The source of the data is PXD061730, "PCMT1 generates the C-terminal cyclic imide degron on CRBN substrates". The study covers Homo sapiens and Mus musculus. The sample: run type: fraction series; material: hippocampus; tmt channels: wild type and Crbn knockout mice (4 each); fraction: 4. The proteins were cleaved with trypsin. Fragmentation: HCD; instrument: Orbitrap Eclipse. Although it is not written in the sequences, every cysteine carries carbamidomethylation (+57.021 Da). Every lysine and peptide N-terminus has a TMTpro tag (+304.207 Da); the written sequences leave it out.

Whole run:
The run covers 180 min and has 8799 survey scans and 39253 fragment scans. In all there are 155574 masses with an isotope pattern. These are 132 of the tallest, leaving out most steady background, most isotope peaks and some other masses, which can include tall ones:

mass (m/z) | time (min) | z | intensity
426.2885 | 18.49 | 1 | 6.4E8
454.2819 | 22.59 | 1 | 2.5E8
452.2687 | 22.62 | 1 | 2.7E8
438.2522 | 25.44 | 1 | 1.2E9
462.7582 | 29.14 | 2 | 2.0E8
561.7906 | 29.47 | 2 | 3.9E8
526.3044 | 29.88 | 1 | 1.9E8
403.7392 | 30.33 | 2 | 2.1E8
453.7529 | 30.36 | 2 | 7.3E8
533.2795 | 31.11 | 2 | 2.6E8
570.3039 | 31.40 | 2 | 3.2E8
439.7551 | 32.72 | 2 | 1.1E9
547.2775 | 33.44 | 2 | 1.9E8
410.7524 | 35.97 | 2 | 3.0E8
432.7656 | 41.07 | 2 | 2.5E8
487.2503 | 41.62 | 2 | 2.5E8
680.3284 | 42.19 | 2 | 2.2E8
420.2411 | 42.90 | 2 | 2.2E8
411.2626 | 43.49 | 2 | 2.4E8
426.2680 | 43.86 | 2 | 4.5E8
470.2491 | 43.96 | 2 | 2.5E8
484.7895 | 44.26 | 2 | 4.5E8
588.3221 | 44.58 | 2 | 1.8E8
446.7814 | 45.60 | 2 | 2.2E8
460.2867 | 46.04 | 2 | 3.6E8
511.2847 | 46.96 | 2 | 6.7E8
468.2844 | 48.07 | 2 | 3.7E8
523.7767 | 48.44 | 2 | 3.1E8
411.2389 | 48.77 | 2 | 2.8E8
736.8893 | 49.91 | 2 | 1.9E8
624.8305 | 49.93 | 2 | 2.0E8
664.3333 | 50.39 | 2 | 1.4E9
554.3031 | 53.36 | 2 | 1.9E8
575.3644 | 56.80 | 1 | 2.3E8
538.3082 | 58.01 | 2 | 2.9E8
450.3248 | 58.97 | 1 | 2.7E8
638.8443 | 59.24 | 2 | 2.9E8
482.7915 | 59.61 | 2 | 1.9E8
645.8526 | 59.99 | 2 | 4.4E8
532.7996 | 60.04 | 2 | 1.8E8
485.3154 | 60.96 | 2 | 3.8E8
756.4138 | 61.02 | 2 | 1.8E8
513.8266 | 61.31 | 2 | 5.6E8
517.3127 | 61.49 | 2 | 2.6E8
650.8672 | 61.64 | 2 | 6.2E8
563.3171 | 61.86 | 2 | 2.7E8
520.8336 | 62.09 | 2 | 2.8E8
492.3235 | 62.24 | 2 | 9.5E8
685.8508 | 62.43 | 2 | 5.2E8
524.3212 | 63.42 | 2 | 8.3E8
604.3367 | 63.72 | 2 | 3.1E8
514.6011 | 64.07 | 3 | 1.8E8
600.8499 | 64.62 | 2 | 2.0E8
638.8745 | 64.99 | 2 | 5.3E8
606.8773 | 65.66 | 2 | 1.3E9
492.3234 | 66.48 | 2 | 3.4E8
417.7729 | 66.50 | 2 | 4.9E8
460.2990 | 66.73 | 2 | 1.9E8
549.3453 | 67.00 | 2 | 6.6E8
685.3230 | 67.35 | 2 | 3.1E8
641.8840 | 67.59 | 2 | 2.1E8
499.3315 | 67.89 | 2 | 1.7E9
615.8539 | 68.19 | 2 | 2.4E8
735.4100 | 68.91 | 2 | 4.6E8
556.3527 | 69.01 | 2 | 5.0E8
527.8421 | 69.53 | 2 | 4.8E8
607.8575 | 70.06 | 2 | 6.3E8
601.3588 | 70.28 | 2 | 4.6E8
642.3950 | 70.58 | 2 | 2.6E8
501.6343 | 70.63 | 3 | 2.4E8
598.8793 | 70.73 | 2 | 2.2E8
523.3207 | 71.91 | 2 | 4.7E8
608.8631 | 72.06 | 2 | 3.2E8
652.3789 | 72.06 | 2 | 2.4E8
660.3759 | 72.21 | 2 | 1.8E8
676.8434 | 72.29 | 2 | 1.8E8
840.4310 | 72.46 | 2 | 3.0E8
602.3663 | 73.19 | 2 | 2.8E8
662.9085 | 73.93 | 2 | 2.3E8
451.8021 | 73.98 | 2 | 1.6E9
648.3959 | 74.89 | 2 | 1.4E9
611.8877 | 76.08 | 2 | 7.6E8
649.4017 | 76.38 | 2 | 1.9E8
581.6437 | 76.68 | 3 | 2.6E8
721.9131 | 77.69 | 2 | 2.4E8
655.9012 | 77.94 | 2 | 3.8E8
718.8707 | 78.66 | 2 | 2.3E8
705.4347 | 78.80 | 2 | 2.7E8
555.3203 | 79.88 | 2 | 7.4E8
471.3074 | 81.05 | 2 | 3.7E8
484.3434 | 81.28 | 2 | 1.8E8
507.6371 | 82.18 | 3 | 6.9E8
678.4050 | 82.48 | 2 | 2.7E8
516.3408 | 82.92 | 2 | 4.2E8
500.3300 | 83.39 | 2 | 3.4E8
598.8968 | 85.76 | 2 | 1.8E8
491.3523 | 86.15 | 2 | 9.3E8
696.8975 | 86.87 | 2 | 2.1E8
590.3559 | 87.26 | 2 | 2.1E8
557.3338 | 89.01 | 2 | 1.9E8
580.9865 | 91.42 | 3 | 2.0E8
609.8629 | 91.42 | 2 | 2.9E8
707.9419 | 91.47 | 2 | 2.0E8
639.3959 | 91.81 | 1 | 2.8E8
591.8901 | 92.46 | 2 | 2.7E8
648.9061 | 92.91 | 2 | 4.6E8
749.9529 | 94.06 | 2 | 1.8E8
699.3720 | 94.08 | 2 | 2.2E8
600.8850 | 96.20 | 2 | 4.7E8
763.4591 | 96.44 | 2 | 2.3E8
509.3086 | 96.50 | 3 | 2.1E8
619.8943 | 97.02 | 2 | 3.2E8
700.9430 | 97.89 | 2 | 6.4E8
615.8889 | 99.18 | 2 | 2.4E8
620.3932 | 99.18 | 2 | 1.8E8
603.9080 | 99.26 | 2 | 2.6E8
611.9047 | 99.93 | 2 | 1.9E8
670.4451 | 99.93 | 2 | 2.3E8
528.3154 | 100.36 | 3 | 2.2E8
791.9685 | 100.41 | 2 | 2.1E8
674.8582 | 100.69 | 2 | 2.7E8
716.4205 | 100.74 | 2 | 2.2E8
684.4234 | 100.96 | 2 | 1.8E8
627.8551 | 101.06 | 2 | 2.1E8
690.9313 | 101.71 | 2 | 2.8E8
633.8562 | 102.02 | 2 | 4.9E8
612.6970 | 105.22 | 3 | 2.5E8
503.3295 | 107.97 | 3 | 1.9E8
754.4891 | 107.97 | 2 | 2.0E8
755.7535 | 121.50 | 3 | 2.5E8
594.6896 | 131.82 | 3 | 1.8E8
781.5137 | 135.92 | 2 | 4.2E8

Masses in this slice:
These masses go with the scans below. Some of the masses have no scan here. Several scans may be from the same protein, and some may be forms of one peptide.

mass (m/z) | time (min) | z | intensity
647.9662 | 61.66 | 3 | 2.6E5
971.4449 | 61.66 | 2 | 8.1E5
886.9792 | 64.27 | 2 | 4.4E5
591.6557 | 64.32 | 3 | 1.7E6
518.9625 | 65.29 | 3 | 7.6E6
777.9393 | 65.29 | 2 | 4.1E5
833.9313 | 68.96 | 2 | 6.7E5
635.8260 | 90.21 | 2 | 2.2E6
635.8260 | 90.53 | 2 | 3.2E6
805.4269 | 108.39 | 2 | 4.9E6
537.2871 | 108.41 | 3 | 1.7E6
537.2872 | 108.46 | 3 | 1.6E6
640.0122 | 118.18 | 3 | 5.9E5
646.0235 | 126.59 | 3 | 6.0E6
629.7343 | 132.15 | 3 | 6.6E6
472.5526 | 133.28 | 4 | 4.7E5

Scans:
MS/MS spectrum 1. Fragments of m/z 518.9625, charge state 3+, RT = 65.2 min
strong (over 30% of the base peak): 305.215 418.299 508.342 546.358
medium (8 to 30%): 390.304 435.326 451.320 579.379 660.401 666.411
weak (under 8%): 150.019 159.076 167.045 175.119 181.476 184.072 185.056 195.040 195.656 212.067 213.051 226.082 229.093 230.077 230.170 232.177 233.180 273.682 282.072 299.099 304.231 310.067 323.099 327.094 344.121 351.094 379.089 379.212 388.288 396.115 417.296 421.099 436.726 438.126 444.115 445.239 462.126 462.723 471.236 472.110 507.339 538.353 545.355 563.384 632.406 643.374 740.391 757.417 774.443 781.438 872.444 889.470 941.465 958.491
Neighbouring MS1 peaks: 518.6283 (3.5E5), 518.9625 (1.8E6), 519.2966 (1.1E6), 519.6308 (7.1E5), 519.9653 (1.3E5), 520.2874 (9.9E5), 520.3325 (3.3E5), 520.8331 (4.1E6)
Matched peaks:
| m/z | ion |
|---|---|
| 451.320 | y1+ |
| 508.342 | y2+ |
| 579.379 | y3+ |
| 666.411 | y4+ |
| 781.438 | y5+ |
| 418.299 | b1+ |
| 546.358 | b2+ |
| 660.401 | b3+ |
| 774.443 | b4+ |
| 889.470 | b5+ |
| 643.374 | b3-NH3+ |
| 757.417 | b4-NH3+ |
| 872.444 | b5-NH3+ |
| 958.491 | b6-H2O+ |
| 390.304 | a1+ |
| 632.406 | a3+ |
| 159.076 | SA internal |
| 229.093 | NN internal |
| 230.077 | ND internal |
| 344.121 | NND internal |
| 305.215 | whole tag |
Interpretation: LQNNDSAGK
Estimated probability: 0.99
Source protein: Serine/arginine-rich splicing factor 4 (Srsf4, Q8VE97)

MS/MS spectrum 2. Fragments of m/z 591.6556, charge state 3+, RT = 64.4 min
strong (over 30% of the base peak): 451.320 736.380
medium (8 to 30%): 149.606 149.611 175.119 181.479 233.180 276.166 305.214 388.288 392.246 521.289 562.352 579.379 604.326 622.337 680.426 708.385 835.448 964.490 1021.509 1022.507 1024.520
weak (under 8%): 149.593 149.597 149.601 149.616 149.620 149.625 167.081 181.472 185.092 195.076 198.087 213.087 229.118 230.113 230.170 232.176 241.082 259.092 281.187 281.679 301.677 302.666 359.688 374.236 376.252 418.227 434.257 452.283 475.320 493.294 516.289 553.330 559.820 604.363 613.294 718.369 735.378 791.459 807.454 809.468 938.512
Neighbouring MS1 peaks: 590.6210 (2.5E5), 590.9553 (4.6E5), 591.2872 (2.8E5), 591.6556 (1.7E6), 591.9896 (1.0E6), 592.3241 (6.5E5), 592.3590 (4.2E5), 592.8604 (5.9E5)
Matched peaks:
| m/z | ion |
|---|---|
| 451.320 | y1+ |
| 579.379 | y2+ |
| 680.426 | y3+ |
| 809.468 | y4+ |
| 938.512 | y5+ |
| 418.227 | y8+++ |
| 392.246 | b1+ |
| 521.289 | b2+ |
| 622.337 | b3+ |
| 736.380 | b4+ |
| 835.448 | b5+ |
| 964.490 | b6+ |
| 562.352 | y2-NH3+ |
| 281.679 | y2-NH3++ |
| 791.459 | y4-H2O+ |
| 604.326 | b3-H2O+ |
| 718.369 | b4-H2O+ |
| 493.294 | a2+ |
| 708.385 | a4+ |
| 807.454 | a5+ |
| 229.118 | VE internal |
| 230.113 | TQ internal |
| 241.082 | EE-H2O internal |
| 259.092 | EE internal |
| 305.214 | whole tag |
Interpretation: SETNVEETQK
Estimated probability: 0.99
Source protein: Biorientation of chromosomes in cell division protein 1-like 1 (Bod1l, E9Q6J5)

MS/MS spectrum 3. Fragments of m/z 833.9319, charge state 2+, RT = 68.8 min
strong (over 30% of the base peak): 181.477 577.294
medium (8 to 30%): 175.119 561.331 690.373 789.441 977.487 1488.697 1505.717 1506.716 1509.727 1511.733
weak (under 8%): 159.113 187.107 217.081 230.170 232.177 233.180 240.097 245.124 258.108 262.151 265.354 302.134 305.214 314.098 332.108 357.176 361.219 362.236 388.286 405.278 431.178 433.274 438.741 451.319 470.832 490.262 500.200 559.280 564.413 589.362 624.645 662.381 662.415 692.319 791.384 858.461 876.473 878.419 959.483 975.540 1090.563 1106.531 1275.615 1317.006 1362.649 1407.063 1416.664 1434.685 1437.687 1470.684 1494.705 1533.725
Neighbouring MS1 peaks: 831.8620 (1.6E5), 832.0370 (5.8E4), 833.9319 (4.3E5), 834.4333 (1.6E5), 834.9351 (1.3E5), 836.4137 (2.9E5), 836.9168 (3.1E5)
Matched peaks:
| m/z | ion |
|---|---|
| 175.119 | y1+ |
| 262.151 | y2+ |
| 361.219 | y3+ |
| 490.262 | y4+ |
| 577.294 | y5+ |
| 692.319 | y6+ |
| 791.384 | y7+ |
| 878.419 | y8+ |
| 977.487 | y9+ |
| 1106.531 | y10+ |
| 362.236 | b1+ |
| 433.274 | b2+ |
| 561.331 | b3+ |
| 690.373 | b4+ |
| 789.441 | b5+ |
| 876.473 | b6+ |
| 975.540 | b7+ |
| 1090.563 | b8+ |
| 245.124 | y2-NH3+ |
| 559.280 | y5-H2O+ |
| 959.483 | y9-H2O+ |
| 858.461 | b6-H2O+ |
| 405.278 | a2+ |
| 662.381 | a4+ |
| 159.113 | VS-CO internal |
| 187.107 | VS internal |
| 217.081 | SE internal |
| 240.097 | QE-H2O internal |
| 258.108 | QE internal |
| 302.134 | SVD internal |
| 314.098 | DSE-H2O internal |
| 332.108 | DSE internal |
| 357.176 | QEV internal |
| 431.178 | VDSE internal |
| 305.214 | whole tag |
Interpretation: GAQEVSVDSEVSR
Estimated probability: 0.99
Source protein: Biorientation of chromosomes in cell division protein 1-like 1 (Bod1l, E9Q6J5)

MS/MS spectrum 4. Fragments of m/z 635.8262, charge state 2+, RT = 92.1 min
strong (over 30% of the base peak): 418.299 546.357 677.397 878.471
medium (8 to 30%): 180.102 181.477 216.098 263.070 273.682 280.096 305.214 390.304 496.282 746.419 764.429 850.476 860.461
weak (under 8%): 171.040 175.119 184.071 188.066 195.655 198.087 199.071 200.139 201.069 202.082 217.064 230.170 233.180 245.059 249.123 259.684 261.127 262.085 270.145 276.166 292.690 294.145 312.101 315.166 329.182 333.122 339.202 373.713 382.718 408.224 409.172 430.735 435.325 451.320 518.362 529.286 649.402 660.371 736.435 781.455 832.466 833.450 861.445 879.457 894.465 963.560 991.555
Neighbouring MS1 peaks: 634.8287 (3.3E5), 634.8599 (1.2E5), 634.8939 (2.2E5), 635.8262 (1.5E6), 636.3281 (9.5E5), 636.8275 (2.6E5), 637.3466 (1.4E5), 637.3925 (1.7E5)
Matched peaks:
| m/z | ion |
|---|---|
| 280.096 | y2+ |
| 418.299 | b1+ |
| 546.357 | b2+ |
| 677.397 | b3+ |
| 764.429 | b4+ |
| 878.471 | b5+ |
| 991.555 | b6+ |
| 216.098 | y2-CH4SO+ |
| 262.085 | y2-H2O+ |
| 263.070 | y2-NH3+ |
| 329.182 | y3-CH4SO+ |
| 660.371 | b3-NH3+ |
| 746.419 | b4-H2O+ |
| 860.461 | b5-H2O+ |
| 861.445 | b5-NH3+ |
| 390.304 | a1+ |
| 518.362 | a2+ |
| 649.402 | a3+ |
| 736.435 | a4+ |
| 850.476 | a5+ |
| 963.560 | a6+ |
| 184.071 | SN-H2O internal |
| 202.082 | SN internal |
| 261.127 | LM[Oxidation] internal |
| 315.166 | SNL internal |
| 333.122 | MSN internal |
| 305.214 | whole tag |
Interpretation: IQMSNLM[Oxidation]N
Estimated probability: 0.99
Source protein: V-type proton ATPase subunit E 1 (Atp6v1e1, P50518)

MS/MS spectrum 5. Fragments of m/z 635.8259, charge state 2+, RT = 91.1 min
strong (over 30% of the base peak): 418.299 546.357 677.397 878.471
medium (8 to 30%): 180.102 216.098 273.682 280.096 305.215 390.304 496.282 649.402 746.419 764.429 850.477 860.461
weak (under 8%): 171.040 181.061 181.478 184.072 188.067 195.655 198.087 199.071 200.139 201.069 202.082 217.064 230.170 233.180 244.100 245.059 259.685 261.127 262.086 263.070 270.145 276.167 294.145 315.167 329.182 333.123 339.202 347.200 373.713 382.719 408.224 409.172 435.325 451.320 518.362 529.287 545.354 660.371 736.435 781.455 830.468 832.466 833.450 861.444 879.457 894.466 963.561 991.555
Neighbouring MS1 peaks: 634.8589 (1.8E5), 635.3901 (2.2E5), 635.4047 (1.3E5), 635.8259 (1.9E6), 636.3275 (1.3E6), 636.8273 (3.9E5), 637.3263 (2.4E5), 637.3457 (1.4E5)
Same precursor as scan 4. Shared peaks include scan 4's b1+, b2+, b3+, b4+, b5+, b6+ and y2+.
Matched peaks:
| m/z | ion |
|---|---|
| 280.096 | y2+ |
| 418.299 | b1+ |
| 546.357 | b2+ |
| 677.397 | b3+ |
| 764.429 | b4+ |
| 878.471 | b5+ |
| 991.555 | b6+ |
| 216.098 | y2-CH4SO+ |
| 262.086 | y2-H2O+ |
| 263.070 | y2-NH3+ |
| 329.182 | y3-CH4SO+ |
| 660.371 | b3-NH3+ |
| 746.419 | b4-H2O+ |
| 860.461 | b5-H2O+ |
| 861.444 | b5-NH3+ |
| 390.304 | a1+ |
| 518.362 | a2+ |
| 649.402 | a3+ |
| 736.435 | a4+ |
| 850.477 | a5+ |
| 963.561 | a6+ |
| 184.072 | SN-H2O internal |
| 202.082 | SN internal |
| 261.127 | LM[Oxidation] internal |
| 315.167 | SNL internal |
| 333.123 | MSN internal |
| 305.215 | whole tag |
Interpretation: IQMSNLM[Oxidation]N
Estimated probability: 0.99
Source protein: V-type proton ATPase subunit E 1 (Atp6v1e1, P50518)

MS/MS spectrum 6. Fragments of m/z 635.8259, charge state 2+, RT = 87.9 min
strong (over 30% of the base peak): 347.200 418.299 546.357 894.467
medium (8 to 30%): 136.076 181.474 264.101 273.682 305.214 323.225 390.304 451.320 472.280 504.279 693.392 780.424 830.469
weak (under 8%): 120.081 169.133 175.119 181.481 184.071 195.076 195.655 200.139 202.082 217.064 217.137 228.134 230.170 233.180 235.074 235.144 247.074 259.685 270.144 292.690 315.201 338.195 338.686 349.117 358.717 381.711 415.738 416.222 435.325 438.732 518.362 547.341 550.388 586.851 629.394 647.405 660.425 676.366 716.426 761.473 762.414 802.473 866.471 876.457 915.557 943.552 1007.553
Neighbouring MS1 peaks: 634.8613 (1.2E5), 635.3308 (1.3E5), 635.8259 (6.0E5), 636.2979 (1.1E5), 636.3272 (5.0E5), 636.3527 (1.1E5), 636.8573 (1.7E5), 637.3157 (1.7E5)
Matched peaks:
| m/z | ion |
|---|---|
| 264.101 | y2+ |
| 418.299 | b1+ |
| 546.357 | b2+ |
| 693.392 | b3+ |
| 780.424 | b4+ |
| 894.467 | b5+ |
| 1007.553 | b6+ |
| 247.074 | y2-NH3+ |
| 629.394 | b3-CH4SO+ |
| 676.366 | b3-NH3+ |
| 716.426 | b4-CH4SO+ |
| 762.414 | b4-H2O+ |
| 830.469 | b5-CH4SO+ |
| 876.457 | b5-H2O+ |
| 943.552 | b6-CH4SO+ |
| 390.304 | a1+ |
| 518.362 | a2+ |
| 866.471 | a5+ |
| 184.071 | SN-H2O internal |
| 200.139 | NL-CO internal |
| 202.082 | SN internal |
| 217.064 | M[Oxidation]S-H2O internal |
| 228.134 | NL internal |
| 235.074 | M[Oxidation]S internal |
| 349.117 | M[Oxidation]SN internal |
| 305.214 | whole tag |
Interpretation: IQM[Oxidation]SNLMN
Estimated probability: 0.99
Source protein: V-type proton ATPase subunit E 1 (Atp6v1e1, P50518)

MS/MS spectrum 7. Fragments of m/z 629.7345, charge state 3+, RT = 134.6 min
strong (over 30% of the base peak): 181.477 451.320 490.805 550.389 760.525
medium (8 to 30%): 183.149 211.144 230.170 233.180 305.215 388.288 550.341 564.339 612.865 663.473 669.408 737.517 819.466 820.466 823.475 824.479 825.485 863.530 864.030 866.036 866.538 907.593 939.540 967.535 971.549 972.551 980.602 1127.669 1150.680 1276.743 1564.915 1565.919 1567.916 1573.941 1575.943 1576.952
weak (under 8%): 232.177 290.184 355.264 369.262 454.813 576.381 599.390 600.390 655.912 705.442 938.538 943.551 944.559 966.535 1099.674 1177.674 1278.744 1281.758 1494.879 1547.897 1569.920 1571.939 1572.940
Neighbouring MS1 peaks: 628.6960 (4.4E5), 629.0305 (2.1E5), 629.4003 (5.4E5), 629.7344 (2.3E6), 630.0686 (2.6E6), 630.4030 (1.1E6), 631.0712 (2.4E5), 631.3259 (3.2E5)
Matched peaks:
| m/z | ion |
|---|---|
| 451.320 | y1+ |
| 550.389 | y2+ |
| 663.473 | y3+ |
| 760.525 | y4+ |
| 907.593 | y5+ |
| 1150.680 | y7+ |
| 737.517 | b1+ |
| 369.262 | b1++ |
| 980.602 | b3+ |
| 490.805 | b3++ |
| 1127.669 | b4+ |
| 564.339 | b4++ |
| 612.865 | b5++ |
| 669.408 | b6++ |
| 1099.674 | a4+ |
| 183.149 | PL-CO internal |
| 211.144 | PL internal |
| 305.215 | whole tag |
Interpretation: KQDFPLVK
Estimated probability: 0.99
Source protein: V-type proton ATPase subunit E 1 (Atp6v1e1, P50518)

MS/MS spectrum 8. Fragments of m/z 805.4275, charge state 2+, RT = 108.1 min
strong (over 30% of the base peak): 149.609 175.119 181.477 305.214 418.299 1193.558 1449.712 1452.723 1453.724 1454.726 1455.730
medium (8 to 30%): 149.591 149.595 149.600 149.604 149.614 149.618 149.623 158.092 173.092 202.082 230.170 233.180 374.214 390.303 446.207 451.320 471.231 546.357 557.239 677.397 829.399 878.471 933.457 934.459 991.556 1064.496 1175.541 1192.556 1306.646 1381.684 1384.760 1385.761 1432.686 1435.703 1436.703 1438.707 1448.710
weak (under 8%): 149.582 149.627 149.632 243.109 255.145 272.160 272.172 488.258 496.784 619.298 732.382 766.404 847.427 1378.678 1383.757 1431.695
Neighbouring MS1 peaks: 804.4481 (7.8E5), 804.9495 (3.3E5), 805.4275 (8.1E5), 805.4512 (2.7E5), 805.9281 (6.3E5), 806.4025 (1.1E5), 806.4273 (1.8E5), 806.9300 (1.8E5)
Relative to scan 4, this peptide measures about 339.20 Da heavier. Shared peaks include scan 4's b1+, b2+, b3+, b5+ and b6+. Moved by the same mass: that scan's y2+ to 619.298 (y5+ here).
Matched peaks:
| m/z | ion |
|---|---|
| 175.119 | y1+ |
| 374.214 | y3+ |
| 488.258 | y4+ |
| 619.298 | y5+ |
| 732.382 | y6+ |
| 933.457 | y8+ |
| 1064.496 | y9+ |
| 1192.556 | y10+ |
| 418.299 | b1+ |
| 546.357 | b2+ |
| 677.397 | b3+ |
| 878.471 | b5+ |
| 991.556 | b6+ |
| 158.092 | y1-NH3+ |
| 471.231 | y4-NH3+ |
| 829.399 | y7-NH3+ |
| 390.303 | a1+ |
| 446.207 | MSNL internal |
| 305.214 | whole tag |
| 934.459 | y8+ M+1 |
Interpretation: IQMSNLMNQAR
Estimated probability: 0.99
Source protein: V-type proton ATPase subunit E 1 (Atp6v1e1, P50518)

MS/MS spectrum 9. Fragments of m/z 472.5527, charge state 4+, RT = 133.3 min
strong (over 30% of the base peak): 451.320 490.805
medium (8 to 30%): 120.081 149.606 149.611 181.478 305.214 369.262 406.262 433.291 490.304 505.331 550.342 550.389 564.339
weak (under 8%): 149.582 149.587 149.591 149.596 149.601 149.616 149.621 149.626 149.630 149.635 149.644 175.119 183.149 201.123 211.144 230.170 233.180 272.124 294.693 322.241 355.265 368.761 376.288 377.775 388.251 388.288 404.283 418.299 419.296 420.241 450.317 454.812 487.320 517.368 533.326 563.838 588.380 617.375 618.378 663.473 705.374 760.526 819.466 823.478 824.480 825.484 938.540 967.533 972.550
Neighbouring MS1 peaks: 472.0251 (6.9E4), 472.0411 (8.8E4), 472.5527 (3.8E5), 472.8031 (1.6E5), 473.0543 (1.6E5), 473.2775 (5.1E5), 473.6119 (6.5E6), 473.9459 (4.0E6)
Same neutral mass as scan 7, in a different charge state. Shared peaks include that scan's b1++, b3++, b4++, y1+, y2+, y3+ and y4+.
Matched peaks:
| m/z | ion |
|---|---|
| 451.320 | y1+ |
| 550.389 | y2+ |
| 663.473 | y3+ |
| 760.526 | y4+ |
| 369.262 | b1++ |
| 433.291 | b2++ |
| 490.805 | b3++ |
| 564.339 | b4++ |
| 183.149 | PL-CO internal |
| 211.144 | PL internal |
| 120.081 | F immonium |
| 305.214 | whole tag |
Interpretation: KQDFPLVK
Estimated probability: 0.99
Source protein: V-type proton ATPase subunit E 1 (Atp6v1e1, P50518)

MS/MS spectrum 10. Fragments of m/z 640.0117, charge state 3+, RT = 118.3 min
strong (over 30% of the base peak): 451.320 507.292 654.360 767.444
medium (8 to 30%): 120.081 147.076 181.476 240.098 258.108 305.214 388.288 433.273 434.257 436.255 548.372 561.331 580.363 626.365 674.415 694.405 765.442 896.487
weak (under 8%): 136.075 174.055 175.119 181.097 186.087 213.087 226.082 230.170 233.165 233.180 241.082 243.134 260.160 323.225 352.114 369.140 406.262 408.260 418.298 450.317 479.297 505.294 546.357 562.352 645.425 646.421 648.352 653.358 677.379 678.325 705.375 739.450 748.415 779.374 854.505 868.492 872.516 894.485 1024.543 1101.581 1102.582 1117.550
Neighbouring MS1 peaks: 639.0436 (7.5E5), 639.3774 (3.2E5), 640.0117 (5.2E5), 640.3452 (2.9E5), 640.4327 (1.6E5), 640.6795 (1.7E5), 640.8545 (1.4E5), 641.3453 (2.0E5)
Matched peaks:
| m/z | ion |
|---|---|
| 451.320 | y1+ |
| 580.363 | y2+ |
| 694.405 | y3+ |
| 765.442 | y4+ |
| 894.485 | y5+ |
| 436.255 | b1+ |
| 507.292 | b2+ |
| 654.360 | b3+ |
| 767.444 | b4+ |
| 896.487 | b5+ |
| 1024.543 | b6+ |
| 562.352 | y2-H2O+ |
| 677.379 | y3-NH3+ |
| 748.415 | y4-NH3+ |
| 408.260 | a1+ |
| 479.297 | a2+ |
| 626.365 | a3+ |
| 739.450 | a4+ |
| 868.492 | a5+ |
| 186.087 | AN internal |
| 240.098 | EQ-H2O internal |
| 243.134 | IE internal |
| 258.108 | EQ internal |
| 120.081 | F immonium |
| 305.214 | whole tag |
Interpretation: MAFIEQEANEK
Estimated probability: 0.99
Source protein: V-type proton ATPase subunit E 1 (Atp6v1e1, P50518) (or a close relative)

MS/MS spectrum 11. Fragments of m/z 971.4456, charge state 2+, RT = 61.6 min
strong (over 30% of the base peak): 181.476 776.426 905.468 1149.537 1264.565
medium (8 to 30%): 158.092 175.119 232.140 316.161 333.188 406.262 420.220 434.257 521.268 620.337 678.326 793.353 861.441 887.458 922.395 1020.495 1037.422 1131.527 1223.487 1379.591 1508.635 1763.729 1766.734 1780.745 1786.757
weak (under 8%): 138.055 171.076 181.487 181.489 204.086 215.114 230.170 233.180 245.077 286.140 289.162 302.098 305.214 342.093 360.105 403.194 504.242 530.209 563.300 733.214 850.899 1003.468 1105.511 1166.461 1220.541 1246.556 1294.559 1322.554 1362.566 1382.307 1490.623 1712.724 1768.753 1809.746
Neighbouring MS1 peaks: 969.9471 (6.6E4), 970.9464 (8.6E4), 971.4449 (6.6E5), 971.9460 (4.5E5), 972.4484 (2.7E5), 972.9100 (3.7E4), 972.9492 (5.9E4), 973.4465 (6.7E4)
Matched peaks:
| m/z | ion |
|---|---|
| 175.119 | y1+ |
| 232.140 | y2+ |
| 333.188 | y3+ |
| 420.220 | y4+ |
| 521.268 | y5+ |
| 620.337 | y6+ |
| 776.426 | y8+ |
| 905.468 | y9+ |
| 1020.495 | y10+ |
| 1149.537 | y11+ |
| 1264.565 | y12+ |
| 1379.591 | y13+ |
| 1508.635 | y14+ |
| 434.257 | b1+ |
| 563.300 | b2+ |
| 678.326 | b3+ |
| 793.353 | b4+ |
| 922.395 | b5+ |
| 1037.422 | b6+ |
| 1166.461 | b7+ |
| 1223.487 | b8+ |
| 1322.554 | b9+ |
| 158.092 | y1-NH3+ |
| 215.114 | y2-NH3+ |
| 316.161 | y3-NH3+ |
| 403.194 | y4-NH3+ |
| 504.242 | y5-NH3+ |
| 887.458 | y9-H2O+ |
| 1003.468 | y10-NH3+ |
| 1131.527 | y11-H2O+ |
| 1246.556 | y12-H2O+ |
| 1362.566 | y13-NH3+ |
| 1490.623 | y14-H2O+ |
| 406.262 | a1+ |
| 1294.559 | a9+ |
| 245.077 | ED internal |
| 286.140 | EGV internal |
| 302.098 | DEG internal |
| 342.093 | EDD-H2O internal |
| 360.105 | EDD internal |
| 305.214 | whole tag |
Interpretation: EEDDEDEGVVTSTGR
Estimated probability: 0.99
Source protein: Biorientation of chromosomes in cell division protein 1-like 1 (Bod1l, E9Q6J5)

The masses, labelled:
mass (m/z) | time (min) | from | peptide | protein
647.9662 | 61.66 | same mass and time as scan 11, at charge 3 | EEDDEDEGVVTSTGR | Bod1l
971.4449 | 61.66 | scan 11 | EEDDEDEGVVTSTGR | Bod1l
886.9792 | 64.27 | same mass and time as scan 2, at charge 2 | SETNVEETQK | Bod1l
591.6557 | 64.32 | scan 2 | SETNVEETQK | Bod1l
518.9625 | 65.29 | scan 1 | LQNNDSAGK | Srsf4
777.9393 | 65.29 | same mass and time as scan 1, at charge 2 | LQNNDSAGK | Srsf4
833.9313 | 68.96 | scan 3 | GAQEVSVDSEVSR | Bod1l
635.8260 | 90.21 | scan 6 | IQM[Oxidation]SNLMN | Atp6v1e1
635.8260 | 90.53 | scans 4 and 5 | IQMSNLM[Oxidation]N | Atp6v1e1
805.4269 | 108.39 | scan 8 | IQMSNLMNQAR | Atp6v1e1
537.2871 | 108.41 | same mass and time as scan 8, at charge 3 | IQMSNLMNQAR | Atp6v1e1
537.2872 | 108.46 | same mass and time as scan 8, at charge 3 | IQMSNLMNQAR | Atp6v1e1
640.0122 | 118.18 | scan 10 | MAFIEQEANEK | Atp6v1e1 (or a close relative)
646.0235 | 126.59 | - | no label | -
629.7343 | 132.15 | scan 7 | KQDFPLVK | Atp6v1e1
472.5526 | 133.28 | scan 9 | KQDFPLVK | Atp6v1e1

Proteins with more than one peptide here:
- Scans 2, 3 and 11: 3 peptides of Biorientation of chromosomes in cell division protein 1-like 1 (Bod1l, E9Q6J5). These scans cover residues 680-689, 1222-1234 and 1836-1850 of its 3032 residues.
- Scans 4, 5, 6, 7, 8, 9 and 10: 4 peptides of V-type proton ATPase subunit E 1 (Atp6v1e1, P50518). These scans cover residues 16-26, 70-80 and 138-145 of its 226 residues. 1 of the peptides could also come from a close relative.